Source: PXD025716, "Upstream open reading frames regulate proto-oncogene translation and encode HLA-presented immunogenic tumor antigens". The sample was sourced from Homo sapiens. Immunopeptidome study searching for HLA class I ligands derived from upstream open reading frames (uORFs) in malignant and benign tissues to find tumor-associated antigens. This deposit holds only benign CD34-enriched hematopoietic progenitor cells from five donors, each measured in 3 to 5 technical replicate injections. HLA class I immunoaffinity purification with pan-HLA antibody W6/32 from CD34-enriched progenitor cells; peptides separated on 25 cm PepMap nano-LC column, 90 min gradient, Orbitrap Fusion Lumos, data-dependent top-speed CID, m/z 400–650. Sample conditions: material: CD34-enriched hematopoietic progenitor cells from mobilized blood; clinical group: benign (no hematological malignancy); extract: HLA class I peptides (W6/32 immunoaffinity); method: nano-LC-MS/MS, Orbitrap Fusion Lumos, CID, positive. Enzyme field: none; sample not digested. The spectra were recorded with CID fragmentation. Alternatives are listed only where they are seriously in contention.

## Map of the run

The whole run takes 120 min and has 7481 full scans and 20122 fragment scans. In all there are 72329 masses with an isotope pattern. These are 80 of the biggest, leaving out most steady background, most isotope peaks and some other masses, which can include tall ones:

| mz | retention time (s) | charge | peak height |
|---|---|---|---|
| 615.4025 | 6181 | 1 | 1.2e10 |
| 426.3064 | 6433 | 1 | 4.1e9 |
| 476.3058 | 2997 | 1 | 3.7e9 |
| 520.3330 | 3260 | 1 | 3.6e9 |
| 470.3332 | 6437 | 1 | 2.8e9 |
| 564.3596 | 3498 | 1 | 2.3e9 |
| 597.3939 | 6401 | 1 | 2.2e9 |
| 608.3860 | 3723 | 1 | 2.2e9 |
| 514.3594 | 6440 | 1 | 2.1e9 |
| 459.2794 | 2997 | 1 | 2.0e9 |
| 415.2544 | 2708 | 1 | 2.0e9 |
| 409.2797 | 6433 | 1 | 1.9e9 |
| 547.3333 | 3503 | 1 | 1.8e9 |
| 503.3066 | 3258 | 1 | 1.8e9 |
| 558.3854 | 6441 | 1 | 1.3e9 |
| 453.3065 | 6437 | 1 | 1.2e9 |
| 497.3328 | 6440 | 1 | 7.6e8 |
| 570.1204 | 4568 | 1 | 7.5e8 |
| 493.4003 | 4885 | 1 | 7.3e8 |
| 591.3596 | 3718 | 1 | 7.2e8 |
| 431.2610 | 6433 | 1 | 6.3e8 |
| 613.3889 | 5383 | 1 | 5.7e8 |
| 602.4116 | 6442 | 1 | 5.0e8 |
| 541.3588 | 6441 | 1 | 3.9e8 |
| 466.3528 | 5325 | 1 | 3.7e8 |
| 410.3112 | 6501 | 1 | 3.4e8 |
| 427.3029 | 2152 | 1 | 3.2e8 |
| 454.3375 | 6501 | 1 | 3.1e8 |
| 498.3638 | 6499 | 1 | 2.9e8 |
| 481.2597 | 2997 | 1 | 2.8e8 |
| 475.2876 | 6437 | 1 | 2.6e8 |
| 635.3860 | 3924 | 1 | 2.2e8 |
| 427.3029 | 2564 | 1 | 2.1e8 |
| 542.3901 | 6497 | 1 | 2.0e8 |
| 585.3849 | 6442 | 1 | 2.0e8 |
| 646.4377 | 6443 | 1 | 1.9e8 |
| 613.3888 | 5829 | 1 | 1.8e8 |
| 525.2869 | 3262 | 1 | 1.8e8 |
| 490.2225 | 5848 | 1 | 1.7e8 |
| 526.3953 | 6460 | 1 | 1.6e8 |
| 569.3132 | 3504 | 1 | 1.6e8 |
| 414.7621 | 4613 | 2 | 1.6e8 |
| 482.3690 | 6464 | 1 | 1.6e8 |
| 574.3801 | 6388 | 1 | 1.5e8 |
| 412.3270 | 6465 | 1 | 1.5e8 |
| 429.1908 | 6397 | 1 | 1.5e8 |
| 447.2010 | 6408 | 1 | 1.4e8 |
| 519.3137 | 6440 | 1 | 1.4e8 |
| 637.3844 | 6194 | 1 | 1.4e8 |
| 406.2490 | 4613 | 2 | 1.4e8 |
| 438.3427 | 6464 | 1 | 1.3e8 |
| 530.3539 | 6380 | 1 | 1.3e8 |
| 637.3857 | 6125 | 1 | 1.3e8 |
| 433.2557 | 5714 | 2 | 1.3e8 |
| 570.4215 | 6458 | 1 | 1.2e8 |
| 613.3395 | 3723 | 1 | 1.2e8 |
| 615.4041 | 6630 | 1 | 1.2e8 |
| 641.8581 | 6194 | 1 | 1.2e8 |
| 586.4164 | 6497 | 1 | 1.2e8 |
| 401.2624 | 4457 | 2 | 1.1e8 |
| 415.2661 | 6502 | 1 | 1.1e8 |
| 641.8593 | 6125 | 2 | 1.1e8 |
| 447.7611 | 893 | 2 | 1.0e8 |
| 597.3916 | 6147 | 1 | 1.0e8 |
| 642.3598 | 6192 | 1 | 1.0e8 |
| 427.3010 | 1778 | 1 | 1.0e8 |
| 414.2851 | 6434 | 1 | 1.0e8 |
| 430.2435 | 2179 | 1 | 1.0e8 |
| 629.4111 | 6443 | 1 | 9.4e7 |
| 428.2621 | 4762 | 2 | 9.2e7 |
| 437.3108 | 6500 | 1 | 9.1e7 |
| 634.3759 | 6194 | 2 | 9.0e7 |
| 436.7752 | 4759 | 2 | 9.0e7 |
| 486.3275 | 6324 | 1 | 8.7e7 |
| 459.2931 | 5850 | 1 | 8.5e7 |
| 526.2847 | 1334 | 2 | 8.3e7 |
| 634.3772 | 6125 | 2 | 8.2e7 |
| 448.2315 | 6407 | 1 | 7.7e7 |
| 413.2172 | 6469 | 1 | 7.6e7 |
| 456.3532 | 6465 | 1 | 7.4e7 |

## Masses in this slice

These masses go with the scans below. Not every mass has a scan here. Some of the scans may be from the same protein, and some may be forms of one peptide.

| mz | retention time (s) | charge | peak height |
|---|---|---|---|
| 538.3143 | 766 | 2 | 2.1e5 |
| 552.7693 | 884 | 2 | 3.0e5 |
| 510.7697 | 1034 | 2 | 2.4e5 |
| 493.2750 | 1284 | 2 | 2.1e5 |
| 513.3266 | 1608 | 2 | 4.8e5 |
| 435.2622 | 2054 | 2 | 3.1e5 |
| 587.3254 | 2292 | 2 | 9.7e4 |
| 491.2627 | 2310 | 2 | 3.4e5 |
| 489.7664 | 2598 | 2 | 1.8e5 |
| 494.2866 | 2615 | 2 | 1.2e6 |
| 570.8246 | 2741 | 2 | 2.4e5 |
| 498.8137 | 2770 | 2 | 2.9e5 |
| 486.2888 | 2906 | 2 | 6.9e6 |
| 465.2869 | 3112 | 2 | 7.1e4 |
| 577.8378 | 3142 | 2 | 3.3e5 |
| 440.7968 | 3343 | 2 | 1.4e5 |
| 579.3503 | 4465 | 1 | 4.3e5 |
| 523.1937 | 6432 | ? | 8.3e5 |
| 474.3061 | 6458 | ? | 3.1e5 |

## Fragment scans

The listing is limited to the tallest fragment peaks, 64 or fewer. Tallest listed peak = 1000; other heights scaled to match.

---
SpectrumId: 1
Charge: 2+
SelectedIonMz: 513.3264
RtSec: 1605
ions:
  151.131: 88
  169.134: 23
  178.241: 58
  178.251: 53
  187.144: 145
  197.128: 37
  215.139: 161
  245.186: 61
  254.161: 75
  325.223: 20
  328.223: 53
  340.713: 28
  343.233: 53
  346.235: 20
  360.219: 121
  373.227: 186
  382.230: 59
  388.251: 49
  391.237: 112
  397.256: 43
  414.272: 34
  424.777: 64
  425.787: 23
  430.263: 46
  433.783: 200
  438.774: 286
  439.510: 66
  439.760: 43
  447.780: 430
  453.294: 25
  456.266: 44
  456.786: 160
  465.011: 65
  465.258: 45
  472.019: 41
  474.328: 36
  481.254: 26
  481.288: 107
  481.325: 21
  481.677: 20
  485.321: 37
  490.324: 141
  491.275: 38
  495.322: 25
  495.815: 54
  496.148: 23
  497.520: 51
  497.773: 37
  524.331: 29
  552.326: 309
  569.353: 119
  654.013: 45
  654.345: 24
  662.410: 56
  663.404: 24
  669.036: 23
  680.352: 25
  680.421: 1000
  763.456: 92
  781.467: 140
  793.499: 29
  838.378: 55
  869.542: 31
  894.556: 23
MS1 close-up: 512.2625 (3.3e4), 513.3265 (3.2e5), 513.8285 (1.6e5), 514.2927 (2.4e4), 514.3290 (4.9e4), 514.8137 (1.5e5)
Match: RPQVAKTLL - 99%
Source protein: E3 ubiquitin-protein ligase HECTD1 (HECTD1, Q9ULT8)
Peak identities:
245.186 → y2 +LL
346.235 → y3 +T
474.328 → y4 +K
869.542 → y8
254.161 → b2 +RP
481.288 → b4 +QV
552.326 → b5 +A
680.421 → b6 +K
340.713 → b6^2
781.467 → b7 +T
391.237 → b7^2
894.556 → b8 +L
447.780 → b8^2
328.223 → y3-H2O
662.410 → b6-H2O
763.456 → b7-H2O
382.230 → b7-H2O^2
438.774 → b8-H2O^2
453.294 → a4
524.331 → a5
187.144 → int TL-CO
197.128 → int TL-H2O
215.139 → int TL
325.223 → int KTL-H2O
343.233 → int KTL
414.272 → int AKTL

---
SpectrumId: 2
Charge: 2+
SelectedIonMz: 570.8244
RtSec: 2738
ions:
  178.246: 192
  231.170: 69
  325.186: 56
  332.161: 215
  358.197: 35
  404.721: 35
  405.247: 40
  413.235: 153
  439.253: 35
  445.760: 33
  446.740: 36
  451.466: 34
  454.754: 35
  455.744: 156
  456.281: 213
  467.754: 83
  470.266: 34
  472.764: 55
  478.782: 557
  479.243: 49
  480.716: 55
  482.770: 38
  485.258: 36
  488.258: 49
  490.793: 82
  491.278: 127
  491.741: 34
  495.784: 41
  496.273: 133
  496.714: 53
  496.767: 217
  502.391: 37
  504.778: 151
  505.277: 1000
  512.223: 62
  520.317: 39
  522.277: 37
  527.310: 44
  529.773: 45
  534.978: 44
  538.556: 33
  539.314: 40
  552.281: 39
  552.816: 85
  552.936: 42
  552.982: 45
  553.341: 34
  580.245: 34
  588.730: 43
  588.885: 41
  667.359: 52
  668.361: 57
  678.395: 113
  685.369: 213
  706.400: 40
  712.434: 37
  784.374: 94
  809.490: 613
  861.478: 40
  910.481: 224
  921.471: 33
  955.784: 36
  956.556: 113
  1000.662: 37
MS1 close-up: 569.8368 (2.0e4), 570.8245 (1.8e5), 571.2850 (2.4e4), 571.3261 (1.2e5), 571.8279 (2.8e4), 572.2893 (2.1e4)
Match: SPFPKQPQVL - 99%
Source protein: Apolipoprotein B receptor (APOBR, Q0VD83)
Peak identities:
231.170 → y2 +VL
456.281 → y4 +PQ
712.434 → y6 +KQ
809.490 → y7 +P
405.247 → y7^2
956.556 → y8 +F
478.782 → y8^2
527.310 → y9^2 +P
332.161 → b3 +SPF
685.369 → b6 +PKQ
910.481 → b8 +PQ
455.744 → b8^2
505.277 → b9^2 +V
439.253 → y4-NH3
470.266 → y8-NH3^2
667.359 → b6-H2O
446.740 → b8-H2O^2
496.273 → b9-H2O^2
496.767 → b9-NH3^2
325.186 → int PQV
678.395 → int PKQPQV

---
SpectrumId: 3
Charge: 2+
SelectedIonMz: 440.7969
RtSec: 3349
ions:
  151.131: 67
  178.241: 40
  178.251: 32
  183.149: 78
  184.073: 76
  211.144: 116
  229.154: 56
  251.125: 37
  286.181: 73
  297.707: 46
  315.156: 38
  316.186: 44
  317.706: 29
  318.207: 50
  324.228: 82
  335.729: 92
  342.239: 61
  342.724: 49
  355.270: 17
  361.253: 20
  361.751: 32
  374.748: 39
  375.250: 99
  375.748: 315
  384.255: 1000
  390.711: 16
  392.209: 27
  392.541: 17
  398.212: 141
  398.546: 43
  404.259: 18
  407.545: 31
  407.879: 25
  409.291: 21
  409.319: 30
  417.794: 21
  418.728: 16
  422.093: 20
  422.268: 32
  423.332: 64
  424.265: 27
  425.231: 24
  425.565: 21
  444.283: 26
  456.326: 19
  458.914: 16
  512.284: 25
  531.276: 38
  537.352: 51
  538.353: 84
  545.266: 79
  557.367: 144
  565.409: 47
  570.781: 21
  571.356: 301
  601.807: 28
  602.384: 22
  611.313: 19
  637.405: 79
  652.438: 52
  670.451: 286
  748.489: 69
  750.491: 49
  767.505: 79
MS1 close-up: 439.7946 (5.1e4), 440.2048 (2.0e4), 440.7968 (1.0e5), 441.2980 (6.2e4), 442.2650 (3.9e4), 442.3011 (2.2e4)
Match: LPLLKSPL - 99%
Source protein: Stalled ribosome sensor GCN1 (GCN1, Q92616)
Peak identities:
229.154 → y2 +PL
316.186 → y3 +S
444.283 → y4 +K
557.367 → y5 +L
670.451 → y6 +L
335.729 → y6^2
767.505 → y7 +P
384.255 → y7^2
211.144 → b2 +LP
324.228 → b3 +L
565.409 → b5 +LK
652.438 → b6 +S
375.250 → b7^2 +P
318.207 → b6-NH3^2
183.149 → a2
355.270 → int LLK

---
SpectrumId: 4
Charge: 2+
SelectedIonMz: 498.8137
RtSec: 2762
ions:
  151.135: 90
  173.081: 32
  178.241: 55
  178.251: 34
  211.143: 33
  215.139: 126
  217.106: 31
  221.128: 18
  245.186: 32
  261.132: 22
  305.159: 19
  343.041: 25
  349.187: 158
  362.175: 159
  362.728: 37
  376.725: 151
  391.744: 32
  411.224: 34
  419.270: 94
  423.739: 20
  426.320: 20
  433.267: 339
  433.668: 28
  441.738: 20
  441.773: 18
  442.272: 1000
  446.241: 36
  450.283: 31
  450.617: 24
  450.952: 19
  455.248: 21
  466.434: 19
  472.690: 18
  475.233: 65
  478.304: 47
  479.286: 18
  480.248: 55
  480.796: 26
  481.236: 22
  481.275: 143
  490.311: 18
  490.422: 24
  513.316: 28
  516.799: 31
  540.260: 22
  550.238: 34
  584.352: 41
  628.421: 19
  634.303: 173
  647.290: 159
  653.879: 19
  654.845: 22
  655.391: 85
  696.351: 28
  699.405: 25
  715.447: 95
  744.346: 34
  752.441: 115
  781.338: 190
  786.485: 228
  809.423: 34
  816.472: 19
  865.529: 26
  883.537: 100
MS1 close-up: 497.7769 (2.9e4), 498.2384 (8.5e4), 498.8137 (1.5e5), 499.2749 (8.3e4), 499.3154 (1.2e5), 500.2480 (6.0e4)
Match: IPASNRLLL - 99%
Source protein: DNA excision repair protein ERCC-6-like (ERCC6L, Q2NKX8)
Peak identities:
245.186 → y2 +LL
715.447 → y6
786.485 → y7 +A
883.537 → y8 +P
442.272 → y8^2
211.143 → b2 +IP
752.441 → b7
376.725 → b7^2
865.529 → b8 +L
433.267 → b8^2
Another precursor seems to contribute: GPPPPGMM(ox)PV (2+), giving y2 215.139, b4 349.187, y3 362.175, b5 446.241, y5 550.238, b7 634.303, y6 647.290, y7 744.346, b8 781.338

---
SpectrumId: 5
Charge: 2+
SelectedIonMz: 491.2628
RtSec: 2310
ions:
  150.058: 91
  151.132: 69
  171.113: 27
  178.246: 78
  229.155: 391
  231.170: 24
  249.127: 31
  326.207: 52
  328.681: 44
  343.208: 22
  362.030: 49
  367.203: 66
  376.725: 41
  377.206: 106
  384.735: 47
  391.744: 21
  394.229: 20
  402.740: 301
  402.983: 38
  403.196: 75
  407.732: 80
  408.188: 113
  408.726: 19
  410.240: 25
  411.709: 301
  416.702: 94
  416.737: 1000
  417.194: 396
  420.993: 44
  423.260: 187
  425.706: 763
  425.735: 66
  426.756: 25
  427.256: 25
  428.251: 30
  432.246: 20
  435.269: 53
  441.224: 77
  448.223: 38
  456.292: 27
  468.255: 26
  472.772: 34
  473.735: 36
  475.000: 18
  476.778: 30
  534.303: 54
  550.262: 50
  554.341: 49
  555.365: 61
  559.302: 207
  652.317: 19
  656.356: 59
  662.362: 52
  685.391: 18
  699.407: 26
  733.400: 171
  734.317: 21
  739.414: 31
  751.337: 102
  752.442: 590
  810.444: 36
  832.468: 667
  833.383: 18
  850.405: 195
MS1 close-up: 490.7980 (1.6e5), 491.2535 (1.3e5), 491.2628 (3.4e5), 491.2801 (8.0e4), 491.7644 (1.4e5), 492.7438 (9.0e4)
Match: SPHVIQAVM - 95%
Source protein: Splicing factor 3B subunit 1 (SF3B1, O75533)
Peak identities:
150.058 → y1 +M
249.127 → y2 +V
448.223 → y4 +QA
534.303 → b5
662.362 → b6 +Q
733.400 → b7 +A
367.203 → b7^2
832.468 → b8 +V
416.737 → b8^2
407.732 → b8-H2O^2
Another precursor seems to contribute: SPHDISNVL (2+), giving y2 231.170, y4 432.246, b5 550.262, b7 751.337, b8 850.405

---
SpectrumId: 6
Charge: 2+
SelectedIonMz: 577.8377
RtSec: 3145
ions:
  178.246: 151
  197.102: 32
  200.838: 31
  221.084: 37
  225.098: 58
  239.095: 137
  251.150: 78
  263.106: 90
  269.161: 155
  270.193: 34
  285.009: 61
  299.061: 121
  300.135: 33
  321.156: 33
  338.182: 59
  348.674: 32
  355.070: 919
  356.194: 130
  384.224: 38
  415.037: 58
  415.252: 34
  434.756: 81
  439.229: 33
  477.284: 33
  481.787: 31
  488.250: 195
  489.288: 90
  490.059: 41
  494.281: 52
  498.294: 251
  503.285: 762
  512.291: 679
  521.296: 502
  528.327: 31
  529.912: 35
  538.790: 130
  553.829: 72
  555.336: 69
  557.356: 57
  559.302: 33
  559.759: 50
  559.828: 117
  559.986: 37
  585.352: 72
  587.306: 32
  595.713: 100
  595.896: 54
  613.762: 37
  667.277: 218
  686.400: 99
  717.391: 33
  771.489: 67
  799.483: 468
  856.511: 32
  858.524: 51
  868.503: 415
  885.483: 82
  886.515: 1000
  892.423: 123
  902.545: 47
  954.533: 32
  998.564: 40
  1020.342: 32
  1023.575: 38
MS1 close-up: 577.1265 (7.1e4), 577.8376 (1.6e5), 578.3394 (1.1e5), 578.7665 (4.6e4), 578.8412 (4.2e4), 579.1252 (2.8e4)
Match: RLPAFTLSHL - 99%
Source protein: BOS complex subunit NCLN (NCLN, Q969V3)
Peak identities:
269.161 → y2 +HL
356.194 → y3 +S
717.391 → y6 +FTL
885.483 → y8 +PA
998.564 → y9 +L
270.193 → b2 +RL
585.352 → b5 +PAF
686.400 → b6 +T
799.483 → b7 +L
886.515 → b8 +S
1023.575 → b9 +H
512.291 → b9^2
251.150 → y2-H2O
338.182 → y3-H2O
868.503 → b8-H2O
434.756 → b8-H2O^2
503.285 → b9-H2O^2
557.356 → a5
771.489 → a7
858.524 → a8
197.102 → int SH-CO
225.098 → int SH
439.229 → int TLSH

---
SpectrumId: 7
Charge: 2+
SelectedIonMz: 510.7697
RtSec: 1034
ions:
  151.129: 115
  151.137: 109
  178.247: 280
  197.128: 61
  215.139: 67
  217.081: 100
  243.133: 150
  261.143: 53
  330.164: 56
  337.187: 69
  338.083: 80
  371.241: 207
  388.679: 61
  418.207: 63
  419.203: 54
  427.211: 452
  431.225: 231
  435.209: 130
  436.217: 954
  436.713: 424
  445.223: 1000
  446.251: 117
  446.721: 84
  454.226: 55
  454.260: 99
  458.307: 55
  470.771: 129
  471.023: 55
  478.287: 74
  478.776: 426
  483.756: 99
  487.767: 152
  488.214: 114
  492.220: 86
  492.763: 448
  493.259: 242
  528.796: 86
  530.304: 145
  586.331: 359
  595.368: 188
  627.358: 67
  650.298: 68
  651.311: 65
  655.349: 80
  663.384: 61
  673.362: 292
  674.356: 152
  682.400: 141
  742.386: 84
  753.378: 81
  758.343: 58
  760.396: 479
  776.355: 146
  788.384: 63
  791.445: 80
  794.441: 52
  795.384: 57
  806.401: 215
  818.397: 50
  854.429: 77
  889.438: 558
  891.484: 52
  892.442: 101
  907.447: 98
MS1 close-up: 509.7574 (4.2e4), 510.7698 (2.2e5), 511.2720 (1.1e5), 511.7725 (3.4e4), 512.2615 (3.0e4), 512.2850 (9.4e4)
Match: ITRSQSSEL - 99%
Source protein: HBS1-like protein (HBS1L, Q9Y450)
Peak identities:
261.143 → y2 +EL
435.209 → y4 +SS
650.298 → y6 +SQ
806.401 → y7 +R
907.447 → y8 +T
454.226 → y8^2
215.139 → b2 +IT
371.241 → b3 +R
586.331 → b5 +SQ
673.362 → b6 +S
337.187 → b6^2
760.396 → b7 +S
889.438 → b8 +E
445.223 → b8^2
243.133 → y2-H2O
330.164 → y3-H2O
788.384 → y7-H2O
197.128 → b2-H2O
655.349 → b6-H2O
742.386 → b7-H2O
436.217 → b8-H2O^2
436.713 → b8-NH3^2
217.081 → int SE

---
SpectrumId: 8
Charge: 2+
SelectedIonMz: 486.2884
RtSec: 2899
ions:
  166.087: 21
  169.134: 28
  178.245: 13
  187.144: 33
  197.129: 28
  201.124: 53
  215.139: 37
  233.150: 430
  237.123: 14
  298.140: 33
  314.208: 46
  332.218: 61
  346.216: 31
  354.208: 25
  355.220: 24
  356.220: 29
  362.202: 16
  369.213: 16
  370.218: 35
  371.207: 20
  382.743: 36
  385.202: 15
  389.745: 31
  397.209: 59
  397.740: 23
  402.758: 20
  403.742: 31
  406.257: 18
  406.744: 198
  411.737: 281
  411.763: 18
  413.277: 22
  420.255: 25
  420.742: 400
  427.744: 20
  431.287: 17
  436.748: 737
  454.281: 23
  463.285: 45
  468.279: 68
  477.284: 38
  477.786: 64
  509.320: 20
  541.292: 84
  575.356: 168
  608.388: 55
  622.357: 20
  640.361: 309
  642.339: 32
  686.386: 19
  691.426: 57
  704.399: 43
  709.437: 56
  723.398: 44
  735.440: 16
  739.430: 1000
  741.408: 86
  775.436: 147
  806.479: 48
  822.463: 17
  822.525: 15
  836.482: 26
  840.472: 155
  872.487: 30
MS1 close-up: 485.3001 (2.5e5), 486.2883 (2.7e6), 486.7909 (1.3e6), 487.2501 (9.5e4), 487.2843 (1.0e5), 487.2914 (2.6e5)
Match: MPRGVVVTL - 99%
Source protein: E3 ubiquitin-protein ligase HECTD1 (HECTD1, Q9ULT8)
Peak identities:
233.150 → y2 +TL
332.218 → y3 +V
431.287 → y4 +V
385.202 → b3 +MPR
541.292 → b5 +GV
640.361 → b6 +V
739.430 → b7 +V
370.218 → b7^2
840.472 → b8 +T
420.742 → b8^2
215.139 → y2-H2O
314.208 → y3-H2O
413.277 → y4-H2O
822.525 → y8-H2O
411.763 → y8-H2O^2
822.463 → b8-H2O
411.737 → b8-H2O^2
477.284 → prec-H2O^2
201.124 → int VT
509.320 → int PRGVV
608.388 → int PRGVVV

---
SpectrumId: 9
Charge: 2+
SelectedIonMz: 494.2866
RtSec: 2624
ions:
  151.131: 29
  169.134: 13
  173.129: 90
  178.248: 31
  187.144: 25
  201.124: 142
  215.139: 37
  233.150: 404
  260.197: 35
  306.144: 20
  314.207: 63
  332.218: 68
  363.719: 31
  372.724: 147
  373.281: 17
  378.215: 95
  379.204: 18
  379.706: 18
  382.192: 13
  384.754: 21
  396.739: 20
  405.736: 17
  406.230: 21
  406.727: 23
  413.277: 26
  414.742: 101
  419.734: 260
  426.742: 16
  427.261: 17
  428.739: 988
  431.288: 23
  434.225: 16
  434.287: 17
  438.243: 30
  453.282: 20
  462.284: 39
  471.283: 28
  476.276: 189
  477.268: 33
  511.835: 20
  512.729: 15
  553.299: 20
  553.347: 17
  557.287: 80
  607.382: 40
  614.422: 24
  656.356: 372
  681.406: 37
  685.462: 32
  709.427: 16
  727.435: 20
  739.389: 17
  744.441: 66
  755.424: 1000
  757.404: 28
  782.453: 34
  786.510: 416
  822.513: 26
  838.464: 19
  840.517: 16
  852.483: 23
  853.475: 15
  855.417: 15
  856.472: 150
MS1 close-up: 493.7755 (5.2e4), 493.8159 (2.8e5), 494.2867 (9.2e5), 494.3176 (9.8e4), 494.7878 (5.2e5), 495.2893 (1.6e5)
Compared with scan 8, this peptide measures about 16.00 Da heavier. Recurring here: that scan's y2, y3 and y4. Moved by the same mass, divided by the ion's charge: scan 8's b5 to 557.287, b6 to 656.356, b7 to 755.424, b7^2 to 378.215, b8 to 856.472.
Match: M(ox)PRGVVVTL - 99%
Source protein: E3 ubiquitin-protein ligase HECTD1 (HECTD1, Q9ULT8)
Peak identities:
233.150 → y2 +TL
332.218 → y3 +V
431.288 → y4 +V
557.287 → b5
656.356 → b6 +V
755.424 → b7 +V
378.215 → b7^2
856.472 → b8 +T
428.739 → b8^2
215.139 → y2-H2O
314.207 → y3-H2O
413.277 → y4-H2O
822.513 → y8-H2O
838.464 → b8-H2O
419.734 → b8-H2O^2
Another precursor seems to contribute: TVTAQILLK (2+), giving b2 201.124, y2 260.197, y3 373.281, y5 614.422, y6 685.462, b7 727.435, y7 786.510, b8 840.517

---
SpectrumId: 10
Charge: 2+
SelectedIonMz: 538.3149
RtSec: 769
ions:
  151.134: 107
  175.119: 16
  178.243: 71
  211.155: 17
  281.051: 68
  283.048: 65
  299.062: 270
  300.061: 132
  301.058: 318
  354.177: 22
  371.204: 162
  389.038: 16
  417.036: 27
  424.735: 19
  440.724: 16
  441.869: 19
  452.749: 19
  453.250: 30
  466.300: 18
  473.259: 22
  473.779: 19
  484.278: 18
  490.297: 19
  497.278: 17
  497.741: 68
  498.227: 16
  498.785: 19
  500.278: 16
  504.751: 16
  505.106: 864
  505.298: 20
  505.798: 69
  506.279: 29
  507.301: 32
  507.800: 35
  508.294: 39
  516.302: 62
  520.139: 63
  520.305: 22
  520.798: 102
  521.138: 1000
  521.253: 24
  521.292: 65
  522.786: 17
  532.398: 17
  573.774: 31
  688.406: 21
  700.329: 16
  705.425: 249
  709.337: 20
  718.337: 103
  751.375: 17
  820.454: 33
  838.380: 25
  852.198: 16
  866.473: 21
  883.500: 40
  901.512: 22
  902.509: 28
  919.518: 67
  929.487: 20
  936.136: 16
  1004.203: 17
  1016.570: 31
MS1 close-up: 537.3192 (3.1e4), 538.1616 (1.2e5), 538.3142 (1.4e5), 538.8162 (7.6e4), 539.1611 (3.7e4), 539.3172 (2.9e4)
Match: RVDSKTLTR - 90%
Source protein: BOS complex subunit NCLN (NCLN, Q969V3)
Peak identities:
175.119 → y1 +R
490.297 → y4 +TLT
705.425 → y6 +SK
820.454 → y7 +D
919.518 → y8 +V
371.204 → b3 +RVD
901.512 → b8
354.177 → b3-NH3
883.500 → b8-H2O

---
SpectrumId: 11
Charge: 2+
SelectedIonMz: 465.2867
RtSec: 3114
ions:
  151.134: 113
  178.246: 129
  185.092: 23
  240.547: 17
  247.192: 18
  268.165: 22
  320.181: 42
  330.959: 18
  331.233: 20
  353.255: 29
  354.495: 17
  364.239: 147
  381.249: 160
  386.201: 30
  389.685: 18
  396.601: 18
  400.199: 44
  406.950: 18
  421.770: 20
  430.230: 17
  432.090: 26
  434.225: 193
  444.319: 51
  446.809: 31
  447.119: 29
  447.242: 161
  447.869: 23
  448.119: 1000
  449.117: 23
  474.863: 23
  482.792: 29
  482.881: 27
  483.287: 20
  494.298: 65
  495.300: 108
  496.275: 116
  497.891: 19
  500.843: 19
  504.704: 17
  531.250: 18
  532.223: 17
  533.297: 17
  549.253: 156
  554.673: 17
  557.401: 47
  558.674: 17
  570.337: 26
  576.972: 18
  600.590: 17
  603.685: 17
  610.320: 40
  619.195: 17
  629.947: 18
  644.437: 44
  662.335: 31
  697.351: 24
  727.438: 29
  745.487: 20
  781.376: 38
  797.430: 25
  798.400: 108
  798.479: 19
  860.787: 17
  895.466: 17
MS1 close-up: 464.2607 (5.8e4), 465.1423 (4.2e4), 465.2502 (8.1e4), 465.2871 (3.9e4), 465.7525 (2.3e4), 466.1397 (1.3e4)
Match: SPTSILKAL - 90%
Source protein: Sacsin (SACS, Q9NZJ4)
Peak identities:
331.233 → y3 +KAL
444.319 → y4 +L
557.401 → y5 +I
644.437 → y6 +S
745.487 → y7 +T
421.770 → y8^2 +P
185.092 → b2 +SP
727.438 → b7
798.479 → b8 +A
364.239 → y7-H2O^2
Another precursor seems to contribute: GPILDNSTL (2+), giving b3 268.165, y3 320.181, b4 381.249, y4 434.225, b5 496.275, y5 549.253, b6 610.320, y6 662.335, b7 697.351, b8 798.400

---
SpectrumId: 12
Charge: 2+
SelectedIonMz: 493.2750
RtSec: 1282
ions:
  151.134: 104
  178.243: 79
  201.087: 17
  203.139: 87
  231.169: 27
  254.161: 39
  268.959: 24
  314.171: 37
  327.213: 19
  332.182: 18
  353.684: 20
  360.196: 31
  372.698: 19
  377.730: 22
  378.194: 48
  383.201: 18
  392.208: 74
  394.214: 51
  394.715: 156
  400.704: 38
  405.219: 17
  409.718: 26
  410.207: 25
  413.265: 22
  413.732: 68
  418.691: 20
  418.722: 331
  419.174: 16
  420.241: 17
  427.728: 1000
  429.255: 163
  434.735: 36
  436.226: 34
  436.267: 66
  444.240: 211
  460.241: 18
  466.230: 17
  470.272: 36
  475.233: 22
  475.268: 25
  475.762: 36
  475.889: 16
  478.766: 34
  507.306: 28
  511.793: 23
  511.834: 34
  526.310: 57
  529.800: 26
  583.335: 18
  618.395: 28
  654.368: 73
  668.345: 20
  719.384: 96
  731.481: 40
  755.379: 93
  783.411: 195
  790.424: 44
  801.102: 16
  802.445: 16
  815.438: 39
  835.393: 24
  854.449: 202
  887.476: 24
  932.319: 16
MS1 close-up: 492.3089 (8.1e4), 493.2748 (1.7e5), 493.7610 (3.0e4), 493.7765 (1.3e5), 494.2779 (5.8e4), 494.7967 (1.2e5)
Match: AVRQAGAEAL - 99%
Source protein: Stalled ribosome sensor GCN1 (GCN1, Q92616)
Peak identities:
203.139 → y2 +AL
332.182 → y3 +E
460.241 → y5 +GA
815.438 → y8 +RQA
327.213 → b3 +AVR
526.310 → b5 +QA
583.335 → b6 +G
654.368 → b7 +A
783.411 → b8 +E
392.208 → b8^2
854.449 → b9 +A
427.728 → b9^2
314.171 → y3-H2O
383.201 → b8-H2O^2
418.722 → b9-H2O^2
201.087 → int AE
Another precursor seems to contribute: VPAPDRKGF (2+), giving y4 507.306, y6 719.384, y7 790.424, y8 887.476

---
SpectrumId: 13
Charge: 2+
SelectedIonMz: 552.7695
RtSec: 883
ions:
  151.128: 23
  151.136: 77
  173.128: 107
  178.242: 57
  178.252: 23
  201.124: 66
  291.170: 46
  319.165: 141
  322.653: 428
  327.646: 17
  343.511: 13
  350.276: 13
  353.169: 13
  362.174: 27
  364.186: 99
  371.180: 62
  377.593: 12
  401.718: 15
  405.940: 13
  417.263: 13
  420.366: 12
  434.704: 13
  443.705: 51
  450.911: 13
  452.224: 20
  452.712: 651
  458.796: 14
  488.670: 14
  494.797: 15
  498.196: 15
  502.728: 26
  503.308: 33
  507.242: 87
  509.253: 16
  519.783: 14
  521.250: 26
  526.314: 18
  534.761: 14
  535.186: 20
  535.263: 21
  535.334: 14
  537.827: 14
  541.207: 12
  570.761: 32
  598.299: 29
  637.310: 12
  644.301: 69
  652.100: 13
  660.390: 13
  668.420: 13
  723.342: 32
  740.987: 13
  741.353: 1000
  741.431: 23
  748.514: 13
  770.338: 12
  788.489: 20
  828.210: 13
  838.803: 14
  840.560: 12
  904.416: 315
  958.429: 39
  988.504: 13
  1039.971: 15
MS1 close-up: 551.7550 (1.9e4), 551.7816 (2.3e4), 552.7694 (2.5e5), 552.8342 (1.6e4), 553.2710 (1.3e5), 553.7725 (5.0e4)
Match: SIYPHGSTDK - 99%
Source protein: Proteasome subunit beta type-7 (PSMB7, Q99436)
Peak identities:
507.242 → y5
644.301 → y6 +H
322.653 → y6^2
741.353 → y7 +P
371.180 → y7^2
904.416 → y8 +Y
452.712 → y8^2
509.253 → y9^2 +I
201.124 → b2 +SI
364.186 → b3 +Y
598.299 → b5 +PH
958.429 → b9
723.342 → y7-H2O
362.174 → y7-H2O^2
443.705 → y8-H2O^2
637.310 → b6-H2O
173.128 → a2

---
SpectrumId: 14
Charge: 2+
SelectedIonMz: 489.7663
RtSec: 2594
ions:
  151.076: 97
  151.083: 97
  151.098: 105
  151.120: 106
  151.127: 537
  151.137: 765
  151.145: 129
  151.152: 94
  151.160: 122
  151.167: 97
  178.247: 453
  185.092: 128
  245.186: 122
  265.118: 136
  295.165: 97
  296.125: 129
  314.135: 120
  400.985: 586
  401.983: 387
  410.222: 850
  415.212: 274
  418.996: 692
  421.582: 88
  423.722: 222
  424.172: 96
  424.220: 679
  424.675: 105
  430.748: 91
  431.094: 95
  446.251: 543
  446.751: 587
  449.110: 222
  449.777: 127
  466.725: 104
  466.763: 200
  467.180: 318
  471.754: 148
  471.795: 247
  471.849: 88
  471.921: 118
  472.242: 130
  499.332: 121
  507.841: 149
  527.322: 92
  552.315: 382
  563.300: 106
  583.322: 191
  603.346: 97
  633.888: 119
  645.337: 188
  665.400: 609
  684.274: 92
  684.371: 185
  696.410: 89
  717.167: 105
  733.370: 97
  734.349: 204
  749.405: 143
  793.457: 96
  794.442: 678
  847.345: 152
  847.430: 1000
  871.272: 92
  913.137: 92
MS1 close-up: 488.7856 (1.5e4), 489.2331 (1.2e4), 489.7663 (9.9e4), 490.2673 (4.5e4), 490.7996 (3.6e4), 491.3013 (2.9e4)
Match: SPELRTYL - 99%
Source protein: 28S rRNA (uridine-N(3))-methyltransferase (SPOUT1, Q5T280)
Peak identities:
295.165 → y2 +YL
552.315 → y4 +RT
665.400 → y5 +L
794.442 → y6 +E
446.251 → y7^2 +P
185.092 → b2 +SP
314.135 → b3 +E
583.322 → b5 +LR
684.371 → b6 +T
847.430 → b7 +Y
424.220 → b7^2
296.125 → b3-H2O
415.212 → b7-H2O^2
446.751 → y7^2 M+1

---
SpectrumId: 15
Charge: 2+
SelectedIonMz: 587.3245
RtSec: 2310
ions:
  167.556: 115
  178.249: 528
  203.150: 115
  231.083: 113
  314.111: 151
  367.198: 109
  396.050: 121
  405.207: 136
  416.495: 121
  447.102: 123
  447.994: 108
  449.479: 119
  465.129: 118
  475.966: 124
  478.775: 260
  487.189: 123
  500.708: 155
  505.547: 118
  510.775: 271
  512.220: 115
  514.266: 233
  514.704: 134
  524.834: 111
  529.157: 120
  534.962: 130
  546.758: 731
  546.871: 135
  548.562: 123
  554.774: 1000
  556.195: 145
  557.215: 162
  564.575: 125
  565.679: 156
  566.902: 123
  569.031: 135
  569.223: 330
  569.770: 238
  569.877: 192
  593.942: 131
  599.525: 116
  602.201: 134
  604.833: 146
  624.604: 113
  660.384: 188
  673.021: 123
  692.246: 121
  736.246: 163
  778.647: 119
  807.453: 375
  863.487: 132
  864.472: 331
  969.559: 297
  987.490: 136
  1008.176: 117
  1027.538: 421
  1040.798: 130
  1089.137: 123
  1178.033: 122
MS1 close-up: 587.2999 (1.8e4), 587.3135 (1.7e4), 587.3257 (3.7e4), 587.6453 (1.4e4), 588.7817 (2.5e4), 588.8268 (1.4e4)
Match: RLQYVFGYK - 80%
Source protein: Non-structural maintenance of chromosomes element 3 homolog (NSMCE3, Q96MG7), if the peptide is right
Peak identities:
367.198 → y3 +GYK
514.266 → y4 +F
660.384 → b5
807.453 → b6 +F
864.472 → b7 +G
1027.538 → b8 +Y

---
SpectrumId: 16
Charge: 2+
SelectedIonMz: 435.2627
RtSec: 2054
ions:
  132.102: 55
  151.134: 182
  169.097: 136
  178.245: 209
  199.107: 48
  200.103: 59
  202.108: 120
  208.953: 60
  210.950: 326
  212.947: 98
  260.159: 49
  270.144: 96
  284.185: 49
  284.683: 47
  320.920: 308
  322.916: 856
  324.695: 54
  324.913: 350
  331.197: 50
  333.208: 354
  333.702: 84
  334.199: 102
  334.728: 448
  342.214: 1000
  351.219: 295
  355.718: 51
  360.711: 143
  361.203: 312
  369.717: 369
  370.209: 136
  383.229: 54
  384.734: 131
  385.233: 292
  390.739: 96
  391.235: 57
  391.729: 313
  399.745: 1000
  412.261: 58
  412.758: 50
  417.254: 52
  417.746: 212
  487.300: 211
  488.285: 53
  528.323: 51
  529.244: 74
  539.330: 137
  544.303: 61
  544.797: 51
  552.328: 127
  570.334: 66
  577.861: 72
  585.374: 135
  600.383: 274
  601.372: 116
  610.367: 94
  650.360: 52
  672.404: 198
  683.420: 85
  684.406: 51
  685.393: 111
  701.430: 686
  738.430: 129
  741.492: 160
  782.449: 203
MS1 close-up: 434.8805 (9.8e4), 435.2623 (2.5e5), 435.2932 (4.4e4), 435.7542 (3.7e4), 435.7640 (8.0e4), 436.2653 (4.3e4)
Match: APTLRAQL - 99%
Source protein: Carbohydrate deacetylase (YDJC, A8MPS7)
Peak identities:
132.102 → y1 +L
260.159 → y2 +Q
331.197 → y3 +A
487.300 → y4 +R
600.383 → y5 +L
701.430 → y6 +T
351.219 → y6^2
399.745 → y7^2 +P
169.097 → b2 +AP
270.144 → b3 +T
383.229 → b4 +L
539.330 → b5 +R
610.367 → b6 +A
738.430 → b7 +Q
369.717 → b7^2
683.420 → y6-H2O
684.406 → y6-NH3
342.214 → y6-H2O^2
390.739 → y7-H2O^2
391.235 → y7-NH3^2
360.711 → b7-H2O^2
361.203 → b7-NH3^2
199.107 → int PT
200.103 → int AQ

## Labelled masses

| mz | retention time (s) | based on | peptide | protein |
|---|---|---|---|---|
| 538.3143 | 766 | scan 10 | RVDSKTLTR | NCLN |
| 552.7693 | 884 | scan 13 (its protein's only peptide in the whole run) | SIYPHGSTDK | PSMB7 (rests on one peptide) |
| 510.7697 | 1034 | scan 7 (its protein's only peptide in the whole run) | ITRSQSSEL | HBS1L (rests on one peptide) |
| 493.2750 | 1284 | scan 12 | AVRQAGAEAL | GCN1 |
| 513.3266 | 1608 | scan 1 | RPQVAKTLL | HECTD1 |
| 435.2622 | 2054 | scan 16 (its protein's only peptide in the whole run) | APTLRAQL | YDJC (rests on one peptide) |
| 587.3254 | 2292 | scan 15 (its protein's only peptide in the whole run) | RLQYVFGYK (uncertain) | NSMCE3, if the peptide is right (rests on one peptide) |
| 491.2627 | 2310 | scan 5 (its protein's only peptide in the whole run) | SPHVIQAVM | SF3B1 (rests on one peptide) |
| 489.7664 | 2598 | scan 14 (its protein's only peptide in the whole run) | SPELRTYL | SPOUT1 (rests on one peptide) |
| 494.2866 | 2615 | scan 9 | M(ox)PRGVVVTL | HECTD1 |
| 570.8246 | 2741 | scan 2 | SPFPKQPQVL | APOBR |
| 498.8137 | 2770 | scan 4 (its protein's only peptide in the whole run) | IPASNRLLL | ERCC6L (rests on one peptide) |
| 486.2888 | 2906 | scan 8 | MPRGVVVTL | HECTD1 |
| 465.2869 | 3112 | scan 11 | SPTSILKAL | SACS |
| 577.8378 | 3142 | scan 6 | RLPAFTLSHL | NCLN |
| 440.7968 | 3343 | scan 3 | LPLLKSPL | GCN1 |
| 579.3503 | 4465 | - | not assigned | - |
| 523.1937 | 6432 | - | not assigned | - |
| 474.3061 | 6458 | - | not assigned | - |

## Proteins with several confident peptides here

- Scans 1, 8 and 9: 2 peptides of E3 ubiquitin-protein ligase HECTD1 (HECTD1, Q9ULT8). These scans cover residues 439-447 and 851-859 of its 2610 residues.
- Scans 3 and 12: 2 peptides of Stalled ribosome sensor GCN1 (GCN1, Q92616). These scans cover residues 885-892 and 1174-1183 of its 2671 residues.
- Scans 6 and 10: 2 peptides of BOS complex subunit NCLN (NCLN, Q969V3). These scans cover residues 379-388 and 405-413 of its 563 residues.